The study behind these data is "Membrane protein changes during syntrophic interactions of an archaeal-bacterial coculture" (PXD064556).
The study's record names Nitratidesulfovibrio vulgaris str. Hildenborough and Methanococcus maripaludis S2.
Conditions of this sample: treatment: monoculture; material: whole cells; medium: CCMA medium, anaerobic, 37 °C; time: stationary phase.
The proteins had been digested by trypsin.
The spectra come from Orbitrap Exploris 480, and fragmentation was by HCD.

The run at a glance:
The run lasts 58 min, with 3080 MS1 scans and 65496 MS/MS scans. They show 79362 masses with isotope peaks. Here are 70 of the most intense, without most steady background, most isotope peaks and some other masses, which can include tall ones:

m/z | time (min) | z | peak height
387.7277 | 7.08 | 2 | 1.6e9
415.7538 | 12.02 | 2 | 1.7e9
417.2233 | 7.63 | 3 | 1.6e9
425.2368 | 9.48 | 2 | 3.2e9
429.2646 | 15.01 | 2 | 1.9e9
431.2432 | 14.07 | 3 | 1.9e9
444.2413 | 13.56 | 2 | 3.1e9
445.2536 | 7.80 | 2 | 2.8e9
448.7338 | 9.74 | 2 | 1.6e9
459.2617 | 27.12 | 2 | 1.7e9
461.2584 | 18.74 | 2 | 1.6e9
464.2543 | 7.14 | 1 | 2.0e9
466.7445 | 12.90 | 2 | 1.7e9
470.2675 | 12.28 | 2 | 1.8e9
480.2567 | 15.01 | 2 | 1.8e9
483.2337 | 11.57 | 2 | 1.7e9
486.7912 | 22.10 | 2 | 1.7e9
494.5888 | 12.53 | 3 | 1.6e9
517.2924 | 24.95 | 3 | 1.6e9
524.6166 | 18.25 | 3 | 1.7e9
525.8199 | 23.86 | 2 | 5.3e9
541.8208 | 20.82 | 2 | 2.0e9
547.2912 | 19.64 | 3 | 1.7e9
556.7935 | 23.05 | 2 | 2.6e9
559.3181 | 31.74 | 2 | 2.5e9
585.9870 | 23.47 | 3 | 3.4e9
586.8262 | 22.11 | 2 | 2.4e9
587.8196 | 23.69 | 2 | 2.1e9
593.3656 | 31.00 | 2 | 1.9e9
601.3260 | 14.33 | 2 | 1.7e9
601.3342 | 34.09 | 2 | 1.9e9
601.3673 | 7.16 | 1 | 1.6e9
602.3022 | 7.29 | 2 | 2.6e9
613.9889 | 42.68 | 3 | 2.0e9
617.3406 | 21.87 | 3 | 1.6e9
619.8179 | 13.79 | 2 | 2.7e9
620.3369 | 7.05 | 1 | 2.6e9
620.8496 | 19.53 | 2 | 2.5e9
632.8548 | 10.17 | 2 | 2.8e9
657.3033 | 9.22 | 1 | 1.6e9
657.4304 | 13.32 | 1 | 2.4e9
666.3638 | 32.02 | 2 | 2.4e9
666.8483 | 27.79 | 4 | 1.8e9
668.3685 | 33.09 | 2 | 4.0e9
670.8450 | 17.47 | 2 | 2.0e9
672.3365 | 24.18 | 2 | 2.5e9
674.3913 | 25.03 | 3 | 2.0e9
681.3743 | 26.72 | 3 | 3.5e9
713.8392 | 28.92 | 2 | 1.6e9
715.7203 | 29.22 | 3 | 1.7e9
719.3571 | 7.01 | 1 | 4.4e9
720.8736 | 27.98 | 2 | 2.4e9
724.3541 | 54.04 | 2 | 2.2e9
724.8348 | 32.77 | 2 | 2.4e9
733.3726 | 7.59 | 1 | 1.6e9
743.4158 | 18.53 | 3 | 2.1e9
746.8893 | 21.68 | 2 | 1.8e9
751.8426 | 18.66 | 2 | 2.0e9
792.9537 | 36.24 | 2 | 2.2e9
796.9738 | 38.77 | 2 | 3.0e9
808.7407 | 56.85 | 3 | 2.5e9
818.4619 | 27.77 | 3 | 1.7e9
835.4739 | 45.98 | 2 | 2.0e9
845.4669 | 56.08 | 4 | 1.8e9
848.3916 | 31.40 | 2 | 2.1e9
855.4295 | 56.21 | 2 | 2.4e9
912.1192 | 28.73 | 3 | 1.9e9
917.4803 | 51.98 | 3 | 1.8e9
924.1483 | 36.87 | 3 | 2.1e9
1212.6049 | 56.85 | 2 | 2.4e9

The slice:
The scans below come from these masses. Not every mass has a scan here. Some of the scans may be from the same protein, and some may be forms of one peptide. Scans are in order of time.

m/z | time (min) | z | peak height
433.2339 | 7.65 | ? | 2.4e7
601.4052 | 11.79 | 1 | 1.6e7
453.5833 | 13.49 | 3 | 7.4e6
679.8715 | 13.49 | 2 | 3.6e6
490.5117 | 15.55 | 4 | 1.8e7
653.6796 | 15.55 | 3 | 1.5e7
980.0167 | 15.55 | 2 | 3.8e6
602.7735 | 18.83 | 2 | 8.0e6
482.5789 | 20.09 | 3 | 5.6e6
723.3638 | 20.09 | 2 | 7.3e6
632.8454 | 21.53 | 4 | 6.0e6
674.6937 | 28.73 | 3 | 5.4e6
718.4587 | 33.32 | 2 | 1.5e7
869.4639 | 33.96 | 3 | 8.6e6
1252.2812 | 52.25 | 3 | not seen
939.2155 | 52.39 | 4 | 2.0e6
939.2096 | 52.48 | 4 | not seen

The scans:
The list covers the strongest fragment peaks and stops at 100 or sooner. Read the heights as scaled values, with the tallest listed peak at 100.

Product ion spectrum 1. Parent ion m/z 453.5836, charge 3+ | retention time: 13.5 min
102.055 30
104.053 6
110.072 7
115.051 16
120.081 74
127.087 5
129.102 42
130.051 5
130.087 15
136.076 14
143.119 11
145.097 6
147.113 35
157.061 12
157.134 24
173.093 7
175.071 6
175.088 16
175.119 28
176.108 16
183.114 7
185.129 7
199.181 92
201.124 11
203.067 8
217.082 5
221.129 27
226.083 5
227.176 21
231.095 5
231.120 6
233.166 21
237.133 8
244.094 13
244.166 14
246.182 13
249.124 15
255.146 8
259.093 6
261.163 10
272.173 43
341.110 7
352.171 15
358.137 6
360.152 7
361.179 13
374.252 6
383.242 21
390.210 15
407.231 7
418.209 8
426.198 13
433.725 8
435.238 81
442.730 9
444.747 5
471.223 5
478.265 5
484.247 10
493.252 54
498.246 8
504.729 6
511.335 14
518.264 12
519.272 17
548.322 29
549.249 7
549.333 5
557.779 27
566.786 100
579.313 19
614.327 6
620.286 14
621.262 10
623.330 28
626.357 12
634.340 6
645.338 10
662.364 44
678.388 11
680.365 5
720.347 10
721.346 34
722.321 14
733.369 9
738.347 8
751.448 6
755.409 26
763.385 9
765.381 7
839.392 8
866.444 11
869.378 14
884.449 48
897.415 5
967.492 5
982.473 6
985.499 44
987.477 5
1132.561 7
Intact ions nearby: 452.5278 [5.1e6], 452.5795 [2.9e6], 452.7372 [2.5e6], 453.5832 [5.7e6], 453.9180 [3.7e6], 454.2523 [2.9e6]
Suggested sequence: IIFTEEDKHVK (prob. 99%)
What each peak is: 566.786 y9++; 199.181 a2; 120.081 imm(F); 493.252 y8++; 884.449 y7; 985.499 y8; 129.102 y1-H2O; 147.113 y1; 102.055 imm(E); 623.330 y10++; 557.779 y9-H2O++; 221.129 internal FT-CO; 755.409 y6; 233.166 internal IF-CO; 227.176 b2; 383.242 y3; 249.124 internal FT; 130.087 y1-NH3; 511.335 y4; 246.182 y2; 626.357 y5; 866.444 y7-H2O; 261.163 internal IF; 484.247 y8-H2O++; 442.730 y7++; 433.725 y7-H2O++; 237.133 internal HV; 110.072 imm(H); 1132.561 y9; 259.093 internal EE; 614.327 y10-H2O++; 967.492 y8-H2O
Probable second peptide in the scan: GGENIYPR [z=2] - 115.051 b2; 175.119 y1; 244.094 b3; 272.173 y2; 358.137 b4; 435.238 y3; 471.223 b5; 548.322 y4; 662.364 y5

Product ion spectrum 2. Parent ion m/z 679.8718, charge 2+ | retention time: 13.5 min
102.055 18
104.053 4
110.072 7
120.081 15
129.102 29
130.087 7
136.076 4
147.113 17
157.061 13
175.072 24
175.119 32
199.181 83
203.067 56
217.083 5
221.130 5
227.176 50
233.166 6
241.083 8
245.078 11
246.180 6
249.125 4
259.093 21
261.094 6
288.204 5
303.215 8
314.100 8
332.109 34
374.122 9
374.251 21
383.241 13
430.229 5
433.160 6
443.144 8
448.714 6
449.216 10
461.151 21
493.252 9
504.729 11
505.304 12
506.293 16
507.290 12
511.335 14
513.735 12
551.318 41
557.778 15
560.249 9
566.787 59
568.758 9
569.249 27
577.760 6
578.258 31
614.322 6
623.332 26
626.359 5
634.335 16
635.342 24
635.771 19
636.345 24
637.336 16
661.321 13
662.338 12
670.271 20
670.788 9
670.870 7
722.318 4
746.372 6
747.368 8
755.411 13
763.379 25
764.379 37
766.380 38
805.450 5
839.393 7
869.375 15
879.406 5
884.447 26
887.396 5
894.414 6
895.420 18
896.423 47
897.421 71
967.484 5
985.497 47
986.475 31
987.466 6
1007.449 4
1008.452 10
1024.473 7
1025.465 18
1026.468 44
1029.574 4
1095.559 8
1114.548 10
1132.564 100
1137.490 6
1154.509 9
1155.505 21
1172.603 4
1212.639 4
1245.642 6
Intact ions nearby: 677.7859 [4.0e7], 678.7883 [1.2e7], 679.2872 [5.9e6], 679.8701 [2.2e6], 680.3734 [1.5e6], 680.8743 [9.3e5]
Same neutral mass as scan 1, in a different charge state and at about the same time. The peaks in common include that scan's y5, y6, y7, y8, y8++, y9, y9++ and y10++.
Suggested sequence: IIFTEEDKHVK (prob. 99%)
What each peak is: 1132.564 y9; 199.181 a2; 566.787 y9++; 227.176 b2; 985.497 y8; 129.102 y1-H2O; 884.447 y7; 623.332 y10++; 102.055 imm(E); 147.113 y1; 120.081 imm(F); 557.778 y9-H2O++; 511.335 y4; 755.411 y6; 383.241 y3; 1114.548 y9-H2O; 493.252 y8++; 374.122 internal EED; 1095.559 b9-H2O; 130.087 y1-NH3; 670.870 parent-H2O++; 110.072 imm(H); 246.180 y2; 614.322 y10-H2O++; 1245.642 y10; 626.359 y5; 967.484 y8-H2O; 1212.639 b10

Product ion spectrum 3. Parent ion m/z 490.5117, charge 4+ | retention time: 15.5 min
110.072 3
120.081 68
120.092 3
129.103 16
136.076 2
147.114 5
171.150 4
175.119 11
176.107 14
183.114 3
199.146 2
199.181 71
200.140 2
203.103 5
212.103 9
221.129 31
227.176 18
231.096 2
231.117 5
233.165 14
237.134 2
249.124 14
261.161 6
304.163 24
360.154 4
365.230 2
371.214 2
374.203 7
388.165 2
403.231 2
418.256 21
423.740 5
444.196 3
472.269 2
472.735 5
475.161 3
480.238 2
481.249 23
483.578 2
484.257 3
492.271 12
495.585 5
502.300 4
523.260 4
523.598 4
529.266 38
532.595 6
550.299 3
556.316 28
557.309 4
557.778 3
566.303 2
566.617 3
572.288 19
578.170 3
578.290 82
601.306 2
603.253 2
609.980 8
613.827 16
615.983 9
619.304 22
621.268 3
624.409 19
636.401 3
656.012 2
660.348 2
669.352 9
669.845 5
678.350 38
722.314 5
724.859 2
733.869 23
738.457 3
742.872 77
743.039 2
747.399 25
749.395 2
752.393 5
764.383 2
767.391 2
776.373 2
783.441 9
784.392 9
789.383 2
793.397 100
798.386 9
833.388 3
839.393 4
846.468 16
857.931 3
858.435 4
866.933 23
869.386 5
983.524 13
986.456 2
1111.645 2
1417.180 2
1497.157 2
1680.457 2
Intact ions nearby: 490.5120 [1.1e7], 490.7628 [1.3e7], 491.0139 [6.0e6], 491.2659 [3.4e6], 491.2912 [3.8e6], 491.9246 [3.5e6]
Against scan 2, this peptide measures about 600.29 Da heavier. Shared peaks include scan 2's b2. Shifted by that mass, divided by the ion's charge: scan 2's y1 to 747.399 (y6 here), y2 to 846.468 (y7 here), y3 to 983.524 (y8 here), y8++ to 793.397 (y13++ here), y9++ to 866.933 (y14++ here).
Suggested sequence: IIFTEEDKHVKESVER (prob. 99%)
What each peak is: 793.397 y13++; 578.290 y14+++; 742.872 y12++; 199.181 a2; 120.081 imm(F); 678.350 y11++; 529.266 y13+++; 221.129 internal FT-CO; 556.316 y9++; 747.399 y6; 304.163 y2; 733.869 y12-H2O++; 866.933 y14++; 619.304 y5; 227.176 b2; 846.468 y7; 613.827 y10++; 233.165 internal IF-CO; 249.124 internal FT; 983.524 y8; 492.271 y8++; 175.119 y1; 784.392 y13-H2O++; 615.983 y15+++; 669.352 y11-H2O++; 374.203 y6++; 261.161 internal IF; 495.585 y12+++; 423.740 y7++; 669.845 y11-NH3++; 203.103 internal TE-CO; 858.435 y14-H2O++ M+1; 110.072 imm(H); 857.931 y14-H2O++; 403.231 y3; 480.238 b8-NH3++; 365.230 internal KHV; 237.134 internal HV; 371.214 y9+++; 231.096 internal TE

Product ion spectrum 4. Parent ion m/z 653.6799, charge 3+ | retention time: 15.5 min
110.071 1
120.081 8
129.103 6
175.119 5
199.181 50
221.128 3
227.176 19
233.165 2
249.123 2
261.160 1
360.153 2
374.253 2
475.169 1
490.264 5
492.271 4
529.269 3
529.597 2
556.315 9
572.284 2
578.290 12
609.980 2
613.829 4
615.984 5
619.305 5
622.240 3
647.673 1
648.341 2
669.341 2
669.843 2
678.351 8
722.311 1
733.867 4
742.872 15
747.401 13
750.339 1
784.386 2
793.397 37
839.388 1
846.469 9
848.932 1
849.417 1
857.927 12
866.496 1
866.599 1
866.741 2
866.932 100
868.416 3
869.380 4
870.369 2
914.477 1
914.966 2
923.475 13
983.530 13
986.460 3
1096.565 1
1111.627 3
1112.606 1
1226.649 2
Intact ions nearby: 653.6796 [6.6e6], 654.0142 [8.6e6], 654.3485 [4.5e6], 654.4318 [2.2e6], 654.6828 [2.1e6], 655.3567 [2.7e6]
The same neutral mass as scan 3, at another charge and at about the same time. Recurring here: scan 3's y10++, y11++, y12++, y13++, y13+++, y14++, y14+++ and y15+++.
Suggested sequence: IIFTEEDKHVKESVER (prob. 99%)
What each peak is: 866.932 y14++; 199.181 a2; 793.397 y13++; 227.176 b2; 742.872 y12++; 747.401 y6; 923.475 y15++; 983.530 y8; 578.290 y14+++; 857.927 y14-H2O++; 556.315 y9++; 846.469 y7; 120.081 imm(F); 678.351 y11++; 175.119 y1; 619.305 y5; 490.264 y4; 615.984 y15+++; 613.829 y10++; 492.271 y8++; 733.867 y12-H2O++; 1111.627 y9; 221.128 internal FT-CO; 529.269 y13+++; 784.386 y13-H2O++; 233.165 internal IF-CO; 914.966 y15-NH3++; 249.123 internal FT; 1226.649 y10; 669.843 y11-NH3++; 669.341 y11-H2O++; 475.169 internal TEED; 261.160 internal IF; 110.071 imm(H); 647.673 parent-H2O+++

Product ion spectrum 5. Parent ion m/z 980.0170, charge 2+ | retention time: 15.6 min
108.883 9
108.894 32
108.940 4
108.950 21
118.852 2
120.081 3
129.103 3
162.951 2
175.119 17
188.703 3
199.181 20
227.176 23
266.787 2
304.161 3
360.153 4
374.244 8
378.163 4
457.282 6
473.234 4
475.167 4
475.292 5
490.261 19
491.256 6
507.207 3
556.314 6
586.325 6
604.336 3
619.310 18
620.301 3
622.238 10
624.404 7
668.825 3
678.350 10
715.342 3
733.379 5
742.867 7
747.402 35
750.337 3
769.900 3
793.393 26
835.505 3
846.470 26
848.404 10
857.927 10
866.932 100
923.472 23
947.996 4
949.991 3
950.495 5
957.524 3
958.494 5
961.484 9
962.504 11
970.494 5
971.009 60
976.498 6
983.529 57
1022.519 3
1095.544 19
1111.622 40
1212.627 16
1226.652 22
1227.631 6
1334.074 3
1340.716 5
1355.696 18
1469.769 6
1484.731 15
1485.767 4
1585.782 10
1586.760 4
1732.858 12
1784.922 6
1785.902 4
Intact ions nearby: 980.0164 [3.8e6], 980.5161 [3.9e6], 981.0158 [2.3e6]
The same neutral mass as scan 4, in a different charge state and at about the same time. Recurring here: scan 4's y9, y9++, y10, y11++, y12++, y13++, y14++ and y15++.
Suggested sequence: IIFTEEDKHVKESVER (prob. 99%)
What each peak is: 866.932 y14++; 971.009 parent-H2O++; 983.529 y8; 1111.622 y9; 747.402 y6; 846.470 y7; 793.393 y13++; 227.176 b2; 923.472 y15++; 1226.652 y10; 199.181 a2; 490.261 y4; 1095.544 b9-H2O; 1355.696 y11; 619.310 y5; 175.119 y1; 1212.627 b10; 1484.731 y12; 1732.858 y14; 857.927 y14-H2O++; 678.350 y11++; 848.404 b7; 1585.782 y13; 374.244 b3; 742.867 y12++; 1784.922 b15; 556.314 y9++; 1469.769 b12; 457.282 b4-H2O; 586.325 b5-H2O; 976.498 b8; 958.494 b8-H2O; 1340.716 b11; 733.379 b6; 475.292 b4; 475.167 internal TEED; 473.234 y4-NH3; 507.207 internal FTEE; 604.336 b5; 769.900 b13-H2O++; 120.081 imm(F); 304.161 y2

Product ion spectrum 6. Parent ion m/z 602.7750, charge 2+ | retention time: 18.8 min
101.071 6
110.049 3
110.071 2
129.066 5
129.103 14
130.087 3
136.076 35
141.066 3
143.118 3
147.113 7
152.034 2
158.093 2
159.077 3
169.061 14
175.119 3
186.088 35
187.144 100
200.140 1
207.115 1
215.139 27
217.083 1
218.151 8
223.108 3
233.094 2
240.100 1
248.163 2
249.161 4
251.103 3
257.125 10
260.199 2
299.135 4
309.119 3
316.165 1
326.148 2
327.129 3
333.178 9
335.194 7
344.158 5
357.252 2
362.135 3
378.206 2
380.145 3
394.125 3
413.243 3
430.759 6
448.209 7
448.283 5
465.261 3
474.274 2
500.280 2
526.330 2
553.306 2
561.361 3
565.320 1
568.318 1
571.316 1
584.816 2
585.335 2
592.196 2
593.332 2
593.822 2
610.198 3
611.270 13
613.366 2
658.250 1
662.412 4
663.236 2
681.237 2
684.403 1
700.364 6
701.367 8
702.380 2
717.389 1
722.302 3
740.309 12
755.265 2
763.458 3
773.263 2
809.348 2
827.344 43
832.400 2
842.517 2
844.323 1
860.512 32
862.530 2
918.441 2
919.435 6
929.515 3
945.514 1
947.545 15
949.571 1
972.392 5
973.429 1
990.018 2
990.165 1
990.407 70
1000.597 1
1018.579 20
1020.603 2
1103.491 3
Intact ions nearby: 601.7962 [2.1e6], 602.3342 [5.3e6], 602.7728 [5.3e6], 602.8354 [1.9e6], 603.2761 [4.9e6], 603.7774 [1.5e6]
Suggested sequence: TLYSEYDDAK (prob. 99%)
What each peak is: 187.144 a2; 990.407 y8; 827.344 y7; 136.076 imm(Y); 215.139 b2; 129.103 y1-H2O; 611.270 y5; 740.309 y6; 333.178 y3; 218.151 y2; 448.209 y4; 147.113 y1; 972.392 y8-H2O; 130.087 y1-NH3; 251.103 internal YS; 223.108 internal YS-CO; 394.125 internal YDD; 380.145 internal YSE; 362.135 internal YSE-H2O; 722.302 y6-H2O; 1103.491 y9; 378.206 b3; 233.094 internal YS-H2O; 217.083 internal SE; 200.140 y2-H2O
Probable second peptide in the scan: GQASPTTLISTK [z=2] - 186.088 b2; 248.163 y2; 257.125 b3; 335.194 y3; 344.158 b4; 561.361 y5; 662.412 y6; 763.458 y7; 860.512 y8; 947.545 y9; 1018.579 y10

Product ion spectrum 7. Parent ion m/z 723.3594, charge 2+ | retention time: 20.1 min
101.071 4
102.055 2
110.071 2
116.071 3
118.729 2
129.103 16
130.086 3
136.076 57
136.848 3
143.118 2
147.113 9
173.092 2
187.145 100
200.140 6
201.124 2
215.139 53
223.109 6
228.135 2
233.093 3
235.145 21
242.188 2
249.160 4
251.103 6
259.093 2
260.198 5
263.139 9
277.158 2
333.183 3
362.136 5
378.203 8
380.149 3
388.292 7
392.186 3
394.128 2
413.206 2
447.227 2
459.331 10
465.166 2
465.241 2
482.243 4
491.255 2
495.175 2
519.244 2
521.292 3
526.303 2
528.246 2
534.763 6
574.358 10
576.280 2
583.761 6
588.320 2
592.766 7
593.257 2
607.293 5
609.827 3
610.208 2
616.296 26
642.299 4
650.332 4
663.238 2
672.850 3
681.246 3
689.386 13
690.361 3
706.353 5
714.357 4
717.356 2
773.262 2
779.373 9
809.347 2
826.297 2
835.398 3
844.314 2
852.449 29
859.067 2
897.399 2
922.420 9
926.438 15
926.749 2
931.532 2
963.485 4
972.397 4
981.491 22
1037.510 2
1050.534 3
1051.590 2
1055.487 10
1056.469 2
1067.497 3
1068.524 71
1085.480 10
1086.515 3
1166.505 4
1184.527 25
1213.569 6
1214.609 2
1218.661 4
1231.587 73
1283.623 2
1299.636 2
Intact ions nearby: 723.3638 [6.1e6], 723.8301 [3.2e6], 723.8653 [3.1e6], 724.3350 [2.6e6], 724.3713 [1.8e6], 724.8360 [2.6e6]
Compared with scan 6, this peptide measures about 241.17 Da heavier. The peaks in common include that scan's b2, b3 and y1. Shifted by that mass: that scan's y2 to 459.331 (y4 here), y3 to 574.358 (y5 here), y4 to 689.386 (y6 here), y5 to 852.449 (y7 here), y6 to 981.491 (y8 here).
Suggested sequence: TLYSEYDDAKIK (prob. 90%)
What each peak is: 187.145 a2; 1231.587 y10; 1068.524 y9; 136.076 imm(Y); 215.139 b2; 852.449 y7; 616.296 y10++; 981.491 y8; 129.103 y1-H2O; 689.386 y6; 459.331 y4; 574.358 y5; 147.113 y1; 378.203 b3; 388.292 y3; 200.140 internal AK; 1213.569 y10-H2O; 251.103 internal YS; 223.109 internal YS-CO; 534.763 y9++; 362.136 internal YSE-H2O; 607.293 y10-H2O++; 260.198 y2; 714.357 parent-H2O++; 249.160 internal LY-CO; 482.243 y8-H2O++; 963.485 y8-H2O; 380.149 internal YSE; 130.086 y1-NH3; 233.093 internal YS-H2O; 102.055 imm(E); 447.227 b4-H2O; 394.128 internal YDD; 465.241 b4; 465.166 internal YDDA; 277.158 internal LY; 491.255 y8++; 495.175 internal SEYD; 242.188 y2-H2O

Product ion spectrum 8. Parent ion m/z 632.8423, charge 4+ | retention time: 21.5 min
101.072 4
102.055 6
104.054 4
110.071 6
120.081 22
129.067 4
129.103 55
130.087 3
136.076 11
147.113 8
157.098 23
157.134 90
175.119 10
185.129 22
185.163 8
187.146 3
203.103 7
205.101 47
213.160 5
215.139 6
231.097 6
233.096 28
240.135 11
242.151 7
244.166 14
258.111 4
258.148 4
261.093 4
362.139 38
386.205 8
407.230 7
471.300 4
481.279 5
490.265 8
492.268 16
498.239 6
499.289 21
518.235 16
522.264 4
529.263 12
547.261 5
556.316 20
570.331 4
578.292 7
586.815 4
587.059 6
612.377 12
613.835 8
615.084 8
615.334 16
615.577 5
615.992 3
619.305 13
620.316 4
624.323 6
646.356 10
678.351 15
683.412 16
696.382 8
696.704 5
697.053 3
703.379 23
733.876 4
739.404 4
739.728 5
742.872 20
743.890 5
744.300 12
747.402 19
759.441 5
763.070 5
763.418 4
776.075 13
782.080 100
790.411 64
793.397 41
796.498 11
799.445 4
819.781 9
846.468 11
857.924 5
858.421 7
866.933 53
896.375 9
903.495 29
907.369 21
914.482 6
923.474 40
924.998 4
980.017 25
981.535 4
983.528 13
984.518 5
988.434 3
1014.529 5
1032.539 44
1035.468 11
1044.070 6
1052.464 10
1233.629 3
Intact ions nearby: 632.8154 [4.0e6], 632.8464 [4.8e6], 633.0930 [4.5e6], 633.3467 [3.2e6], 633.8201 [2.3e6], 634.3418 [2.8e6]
Compared with scan 5, the neutral mass is about 569.32 Da heavier. Shared peaks include scan 5's y7, y8, y9++, y11++, y12++, y13++, y14++ and y15++. Shifted by that mass: scan 5's b2 to 796.498 (b8 here).
Suggested sequence: ALGAEKIIFTEEDKHVKESVER (prob. 99%)
What each peak is: 782.080 y20+++; 157.134 a2; 866.933 y14++; 793.397 y13++; 923.474 y15++; 980.017 y16++; 185.129 b2; 120.081 imm(F); 556.316 y9++; 742.872 y12++; 747.402 y6; 615.334 y21++++ M+1; 492.268 y8++; 683.412 b7; 678.351 y11++; 983.528 y8; 619.305 y5; 529.263 y13+++; 796.498 b8; 240.135 internal EK-H2O; 846.468 y7; 175.119 y1; 819.781 y21+++; 613.835 y10++; 615.084 y21++++; 490.265 y4; 696.382 y17+++; 386.205 y3-NH3; 242.151 b3; 203.103 internal TE-CO; 578.292 y14+++; 858.421 y14-NH3++; 231.097 internal TE; 102.055 imm(E); 1044.070 y17++; 110.071 imm(H); 857.924 y14-H2O++; 763.070 y19+++; 733.876 y12-H2O++; 258.148 internal EK; 586.815 y20++++; 101.072 internal GA-CO; 258.111 internal GAE; 129.067 internal GA; 570.331 b6; 615.992 y15+++

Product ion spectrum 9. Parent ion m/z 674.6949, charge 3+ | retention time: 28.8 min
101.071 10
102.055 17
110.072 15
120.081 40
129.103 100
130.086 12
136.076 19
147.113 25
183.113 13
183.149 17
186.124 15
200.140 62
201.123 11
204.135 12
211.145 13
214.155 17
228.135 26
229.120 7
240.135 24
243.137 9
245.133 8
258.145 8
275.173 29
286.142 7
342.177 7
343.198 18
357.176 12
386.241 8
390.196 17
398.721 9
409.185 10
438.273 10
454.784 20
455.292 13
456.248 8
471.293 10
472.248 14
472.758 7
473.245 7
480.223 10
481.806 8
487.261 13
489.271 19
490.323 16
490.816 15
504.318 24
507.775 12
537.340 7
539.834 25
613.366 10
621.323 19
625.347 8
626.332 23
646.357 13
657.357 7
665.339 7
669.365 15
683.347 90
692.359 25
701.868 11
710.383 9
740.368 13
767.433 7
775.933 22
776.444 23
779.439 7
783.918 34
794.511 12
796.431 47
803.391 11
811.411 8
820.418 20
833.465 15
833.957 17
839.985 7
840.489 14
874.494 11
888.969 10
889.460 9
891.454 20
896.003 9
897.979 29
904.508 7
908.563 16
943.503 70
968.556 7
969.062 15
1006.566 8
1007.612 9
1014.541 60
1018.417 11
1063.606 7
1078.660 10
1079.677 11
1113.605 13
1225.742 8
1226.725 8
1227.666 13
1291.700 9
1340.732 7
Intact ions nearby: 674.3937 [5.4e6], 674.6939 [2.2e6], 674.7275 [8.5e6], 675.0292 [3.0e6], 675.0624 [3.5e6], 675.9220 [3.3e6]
Suggested sequence: NIEVFQGDLFEKVNNKK (prob. 90%)
What each peak is: 129.103 y1-H2O; 200.140 a2; 120.081 imm(F); 783.918 y13++; 897.979 y15++; 228.135 b2; 147.113 y1; 102.055 imm(E); 833.465 y14++; 646.357 y11++; 357.176 b3; 130.086 y1-NH3; 701.868 y12-NH3++; 101.071 imm(Q); 888.969 y15-H2O++; 1291.700 y11; 710.383 y12++; 889.460 y15-NH3++; 456.248 b4; 1006.566 y8

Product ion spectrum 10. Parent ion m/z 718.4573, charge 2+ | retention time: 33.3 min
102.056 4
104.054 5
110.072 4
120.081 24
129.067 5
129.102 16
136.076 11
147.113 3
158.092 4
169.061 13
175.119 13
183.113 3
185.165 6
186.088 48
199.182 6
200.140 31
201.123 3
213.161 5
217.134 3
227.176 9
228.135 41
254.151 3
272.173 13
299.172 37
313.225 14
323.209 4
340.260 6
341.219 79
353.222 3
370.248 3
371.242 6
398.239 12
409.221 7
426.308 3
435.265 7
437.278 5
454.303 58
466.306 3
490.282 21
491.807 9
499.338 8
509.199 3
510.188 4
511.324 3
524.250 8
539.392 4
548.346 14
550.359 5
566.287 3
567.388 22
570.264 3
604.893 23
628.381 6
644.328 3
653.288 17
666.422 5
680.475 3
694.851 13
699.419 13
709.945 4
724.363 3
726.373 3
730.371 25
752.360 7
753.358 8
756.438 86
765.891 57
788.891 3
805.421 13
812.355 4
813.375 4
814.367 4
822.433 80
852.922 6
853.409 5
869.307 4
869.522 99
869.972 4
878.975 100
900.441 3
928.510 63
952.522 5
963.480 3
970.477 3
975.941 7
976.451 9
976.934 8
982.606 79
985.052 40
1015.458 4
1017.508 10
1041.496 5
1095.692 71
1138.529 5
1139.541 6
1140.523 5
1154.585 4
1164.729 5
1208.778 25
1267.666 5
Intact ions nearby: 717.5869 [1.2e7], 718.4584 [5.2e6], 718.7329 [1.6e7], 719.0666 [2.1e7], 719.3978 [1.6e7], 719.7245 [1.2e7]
Suggested sequence: NLLLIIGAEKVPR (prob. 99%)
What each peak is: 869.522 y8; 756.438 y7; 982.606 y9; 341.219 b3; 1095.692 y10; 454.303 b4; 228.135 b2; 200.140 a2; 1208.778 y11; 604.893 y11++; 567.388 b5; 548.346 y10++; 313.225 a3; 175.119 y1; 272.173 y2; 699.419 y6; 227.176 internal LL; 491.807 y9++; 499.338 y4; 435.265 y8++; 371.242 y3; 199.182 internal LL-CO; 628.381 y5; 340.260 internal LLL; 550.359 b5-NH3; 1164.729 b11; 129.067 internal GA; 437.278 b4-NH3; 323.209 b3-H2O; 709.945 parent-NH3++; 539.392 a5; 102.056 imm(E); 158.092 y1-NH3; 426.308 a4; 680.475 b6
Probable second peptide in the scan: GQLVILAATNRPDSIDMALR [z=3] - 186.088 b2; 299.172 b3; 398.239 b4; 490.282 y4; 511.324 b5; 805.421 y7; 1017.508 y9

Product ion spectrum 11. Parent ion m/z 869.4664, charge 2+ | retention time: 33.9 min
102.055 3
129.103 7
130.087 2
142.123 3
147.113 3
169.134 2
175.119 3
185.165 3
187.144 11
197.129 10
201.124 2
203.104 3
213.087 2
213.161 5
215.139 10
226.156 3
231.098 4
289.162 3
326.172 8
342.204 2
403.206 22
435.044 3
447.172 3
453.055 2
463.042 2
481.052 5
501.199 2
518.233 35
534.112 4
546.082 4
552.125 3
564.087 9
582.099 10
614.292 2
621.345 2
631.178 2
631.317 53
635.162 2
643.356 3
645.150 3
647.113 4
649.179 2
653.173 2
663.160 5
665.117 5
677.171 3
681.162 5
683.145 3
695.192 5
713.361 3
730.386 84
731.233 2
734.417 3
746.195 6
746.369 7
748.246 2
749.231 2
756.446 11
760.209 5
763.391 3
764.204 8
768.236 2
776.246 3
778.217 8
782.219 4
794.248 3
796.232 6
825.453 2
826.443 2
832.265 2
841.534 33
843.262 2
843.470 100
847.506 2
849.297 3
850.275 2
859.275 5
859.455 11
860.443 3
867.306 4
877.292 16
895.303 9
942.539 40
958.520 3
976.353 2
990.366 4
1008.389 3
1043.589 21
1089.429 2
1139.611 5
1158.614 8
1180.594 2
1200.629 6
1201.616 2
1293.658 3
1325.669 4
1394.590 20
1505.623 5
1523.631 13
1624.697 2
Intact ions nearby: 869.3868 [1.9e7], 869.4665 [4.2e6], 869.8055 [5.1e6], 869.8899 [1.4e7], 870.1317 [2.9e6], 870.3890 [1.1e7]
Suggested sequence: IVEAWGGEFKFEVVK (prob. 90%)
What each peak is: 129.103 y1-H2O; 213.161 b2; 1139.611 y10; 147.113 y1; 713.361 b7; 102.055 imm(E); 763.391 y13++; 185.165 a2; 342.204 b3; 130.087 y1-NH3
Probable second peptide in the scan: TTDELPKPSPNLINQVIGQDEAVK [z=3] - 203.104 b2; 447.172 b4; 746.369 y7; 859.455 y8; 958.520 y9; 1180.594 b11; 1200.629 y11

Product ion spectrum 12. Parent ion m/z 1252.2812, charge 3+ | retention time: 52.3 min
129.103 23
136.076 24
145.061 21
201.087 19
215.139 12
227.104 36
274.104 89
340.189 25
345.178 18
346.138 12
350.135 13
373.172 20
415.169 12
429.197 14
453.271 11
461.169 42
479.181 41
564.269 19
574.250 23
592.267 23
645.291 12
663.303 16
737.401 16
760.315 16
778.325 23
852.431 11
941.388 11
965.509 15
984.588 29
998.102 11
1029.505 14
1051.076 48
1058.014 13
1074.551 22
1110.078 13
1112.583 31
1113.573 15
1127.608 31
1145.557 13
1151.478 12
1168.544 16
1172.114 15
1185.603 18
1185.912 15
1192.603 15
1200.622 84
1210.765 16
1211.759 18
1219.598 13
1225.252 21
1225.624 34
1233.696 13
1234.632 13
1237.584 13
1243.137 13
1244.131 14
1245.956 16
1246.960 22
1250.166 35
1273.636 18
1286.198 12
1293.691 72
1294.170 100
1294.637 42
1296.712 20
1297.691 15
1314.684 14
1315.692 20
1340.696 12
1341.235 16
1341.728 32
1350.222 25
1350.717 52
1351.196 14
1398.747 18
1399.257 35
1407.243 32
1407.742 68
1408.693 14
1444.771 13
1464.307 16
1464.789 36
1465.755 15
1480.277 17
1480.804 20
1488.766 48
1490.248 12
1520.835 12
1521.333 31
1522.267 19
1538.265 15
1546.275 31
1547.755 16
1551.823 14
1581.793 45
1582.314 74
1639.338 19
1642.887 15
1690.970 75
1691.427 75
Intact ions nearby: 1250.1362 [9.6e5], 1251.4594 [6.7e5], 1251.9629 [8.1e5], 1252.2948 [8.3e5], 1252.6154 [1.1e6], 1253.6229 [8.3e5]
Suggested sequence: EAYDLADYNLSVGNQPHSEVAALAIFLDRFTEGK picked at isotope +1 (prob. 85%)
What each peak is: 1200.622 y22++; 1293.691 y24++; 1407.742 y26++ M+1; 1350.717 y25++ M+1; 1488.766 y27++; 1051.076 y19++; 1581.793 y29++; 461.169 b4-H2O; 479.181 b4; 1250.166 y23++; 1399.257 y26-NH3++ M+1; 1407.243 y26++; 1341.728 y25-NH3++; 1546.275 y28++; 1112.583 y9; 1350.222 y25++; 136.076 imm(Y); 778.325 b7; 574.250 b5-H2O; 129.103 y1-H2O; 592.267 b5; 1296.712 y11; 1480.804 y13; 564.269 y5-NH3; 201.087 b2; 1398.747 y26-NH3++; 1480.277 y27-NH3++; 1245.956 parent-H2O+++; 1341.235 y25-H2O++; 1168.544 b10; 663.303 b6; 737.401 y6; 760.315 b7-H2O; 965.509 y8; 1172.114 y21++; 350.135 internal AYD; 645.291 b6-H2O; 1151.478 b10-NH3; 346.138 b3-H2O; 852.431 y7; 941.388 b8

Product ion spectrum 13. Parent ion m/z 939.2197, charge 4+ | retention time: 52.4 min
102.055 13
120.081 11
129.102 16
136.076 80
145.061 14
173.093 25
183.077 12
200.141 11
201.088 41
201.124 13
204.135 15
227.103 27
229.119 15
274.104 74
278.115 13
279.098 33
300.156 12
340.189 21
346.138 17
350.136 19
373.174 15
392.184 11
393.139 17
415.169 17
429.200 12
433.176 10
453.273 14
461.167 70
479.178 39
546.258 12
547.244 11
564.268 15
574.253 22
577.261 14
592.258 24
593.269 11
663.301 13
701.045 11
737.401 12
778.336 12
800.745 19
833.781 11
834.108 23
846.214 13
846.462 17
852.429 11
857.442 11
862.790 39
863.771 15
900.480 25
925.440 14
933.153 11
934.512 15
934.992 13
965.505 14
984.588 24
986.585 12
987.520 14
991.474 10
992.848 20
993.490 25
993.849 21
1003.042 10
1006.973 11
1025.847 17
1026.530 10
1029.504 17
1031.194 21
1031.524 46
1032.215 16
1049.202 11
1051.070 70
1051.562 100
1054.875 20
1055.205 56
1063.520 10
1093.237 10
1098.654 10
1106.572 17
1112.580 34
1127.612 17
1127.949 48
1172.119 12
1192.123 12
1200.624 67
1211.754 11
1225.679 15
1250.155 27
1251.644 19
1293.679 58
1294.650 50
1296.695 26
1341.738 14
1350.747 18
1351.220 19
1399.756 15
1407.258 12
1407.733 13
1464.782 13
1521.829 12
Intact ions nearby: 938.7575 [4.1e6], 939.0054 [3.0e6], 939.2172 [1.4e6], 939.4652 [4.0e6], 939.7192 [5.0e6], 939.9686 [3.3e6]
Suggested sequence: EAYDLADYNLSVGNQPHSEVAALAIFLDRFTEGK (prob. 99%)
What each peak is: 136.076 imm(Y); 461.167 b4-H2O; 1051.070 y19++; 1200.624 y22++; 1293.679 y24++; 1055.205 y29+++ M+1; 1031.524 y28+++ M+1; 201.088 b2; 479.178 b4; 862.790 y24+++; 1112.580 y9; 279.098 internal YD; 1250.155 y23++; 1296.695 y11; 900.480 y25+++; 173.093 a2; 592.258 b5; 834.108 y23+++ M+1; 574.253 b5-H2O; 1031.194 y28+++; 992.848 y27+++; 1054.875 y29+++; 800.745 y22+++; 350.136 internal AYD; 346.138 b3-H2O; 1106.572 y20-NH3++; 129.102 y1-H2O; 204.135 y2; 229.119 internal DL; 564.268 y5-NH3; 1225.679 y10; 965.505 y8; 201.124 internal LS; 663.301 b6; 102.055 a1; 278.115 internal YN; 1192.123 y22-NH3++; 1172.119 y21++; 778.336 b7; 183.077 b2-H2O; 737.401 y6; 300.156 internal DLA; 1407.258 y26++; 392.184 internal YDL; 833.781 y23+++; 852.429 y7; 120.081 imm(F); 701.045 y19+++

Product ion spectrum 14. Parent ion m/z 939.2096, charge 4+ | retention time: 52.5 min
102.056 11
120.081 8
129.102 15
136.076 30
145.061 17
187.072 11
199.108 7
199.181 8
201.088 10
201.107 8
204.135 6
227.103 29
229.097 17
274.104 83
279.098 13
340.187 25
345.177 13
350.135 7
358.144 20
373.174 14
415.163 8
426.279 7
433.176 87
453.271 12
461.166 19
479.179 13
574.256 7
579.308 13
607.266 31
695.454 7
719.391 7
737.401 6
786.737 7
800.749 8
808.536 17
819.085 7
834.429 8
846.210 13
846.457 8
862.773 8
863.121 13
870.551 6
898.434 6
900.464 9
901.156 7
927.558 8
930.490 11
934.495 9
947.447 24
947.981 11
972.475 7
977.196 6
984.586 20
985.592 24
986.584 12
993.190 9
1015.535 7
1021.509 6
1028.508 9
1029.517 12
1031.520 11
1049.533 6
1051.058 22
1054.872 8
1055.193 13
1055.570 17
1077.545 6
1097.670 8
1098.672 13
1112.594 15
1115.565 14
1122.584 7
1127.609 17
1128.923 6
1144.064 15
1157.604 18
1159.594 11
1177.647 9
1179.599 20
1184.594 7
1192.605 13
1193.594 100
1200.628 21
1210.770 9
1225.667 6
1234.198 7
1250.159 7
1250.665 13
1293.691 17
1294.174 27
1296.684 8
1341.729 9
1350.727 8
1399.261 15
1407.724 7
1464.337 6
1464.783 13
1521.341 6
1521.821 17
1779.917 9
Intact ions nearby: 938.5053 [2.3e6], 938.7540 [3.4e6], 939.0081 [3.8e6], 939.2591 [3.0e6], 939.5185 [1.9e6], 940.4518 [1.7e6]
The same precursor as scan 13 and at about the same time. Recurring here: scan 13's y19++, y22++, y22+++, y23++, y24++, y24+++, y25+++ and y29+++.
Suggested sequence: EAYDLADYNLSVGNQPHSEVAALAIFLDRFTEGK (prob. 90%)
What each peak is: 136.076 imm(Y); 1051.058 y19++; 1200.628 y22++; 461.166 b4-H2O; 1293.691 y24++; 129.102 y1-H2O; 1112.594 y9; 479.179 b4; 1250.665 y23++ M+1; 102.056 a1; 201.088 b2; 900.464 y25+++; 120.081 imm(F); 862.773 y24+++; 800.749 y22+++; 1296.684 y11; 1054.872 y29+++; 574.256 b5-H2O; 719.391 y6-H2O; 1250.159 y23++; 204.135 y2; 737.401 y6; 1225.667 y10
Probable second peptide in the scan: SGEVPEIIMDSEIELDEADKNLILIGGPVANKLTK [z=4] - 145.061 b2; 274.104 b3; 373.174 b4; 984.586 y10; 1097.670 y11

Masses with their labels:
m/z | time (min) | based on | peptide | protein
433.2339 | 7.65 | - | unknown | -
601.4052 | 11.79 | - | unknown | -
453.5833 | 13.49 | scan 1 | IIFTEEDKHVK | MMP1425
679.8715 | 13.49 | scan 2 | IIFTEEDKHVK | MMP1425
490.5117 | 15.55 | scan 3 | IIFTEEDKHVKESVER | MMP1425
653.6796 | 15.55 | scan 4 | IIFTEEDKHVKESVER | MMP1425
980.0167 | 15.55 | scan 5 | IIFTEEDKHVKESVER | MMP1425
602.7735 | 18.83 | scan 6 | TLYSEYDDAK | MMP1425 (or a close relative)
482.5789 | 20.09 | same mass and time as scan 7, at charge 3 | TLYSEYDDAKIK | MMP1425 (or a close relative)
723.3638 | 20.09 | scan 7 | TLYSEYDDAKIK | MMP1425 (or a close relative)
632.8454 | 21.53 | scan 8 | ALGAEKIIFTEEDKHVKESVER | MMP1425
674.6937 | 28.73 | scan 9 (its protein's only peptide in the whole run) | NIEVFQGDLFEKVNNKK | SAM (And some other nucleotide) binding motif (Q6LZS0) (rests on one peptide)
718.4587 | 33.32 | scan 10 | NLLLIIGAEKVPR | MMP1425 (or a close relative)
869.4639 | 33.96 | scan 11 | IVEAWGGEFKFEVVK | MMP1425
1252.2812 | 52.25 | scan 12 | EAYDLADYNLSVGNQPHSEVAALAIFLDRFTEGK picked at isotope +1 | MMP1425
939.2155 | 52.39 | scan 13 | EAYDLADYNLSVGNQPHSEVAALAIFLDRFTEGK | MMP1425
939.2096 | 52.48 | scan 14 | EAYDLADYNLSVGNQPHSEVAALAIFLDRFTEGK | MMP1425

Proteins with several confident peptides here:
- Scans 1, 2, 3, 4, 5, 6, 7, 8, 10, 11, 12, 13 and 14: 8 peptides of tRNA (cytidine(56)-2'-O)-methyltransferase (MMP1425, Q6LXC7). These scans cover residues 28-64 and 106-164 of its 179 residues. 3 of the peptides could also come from a close relative.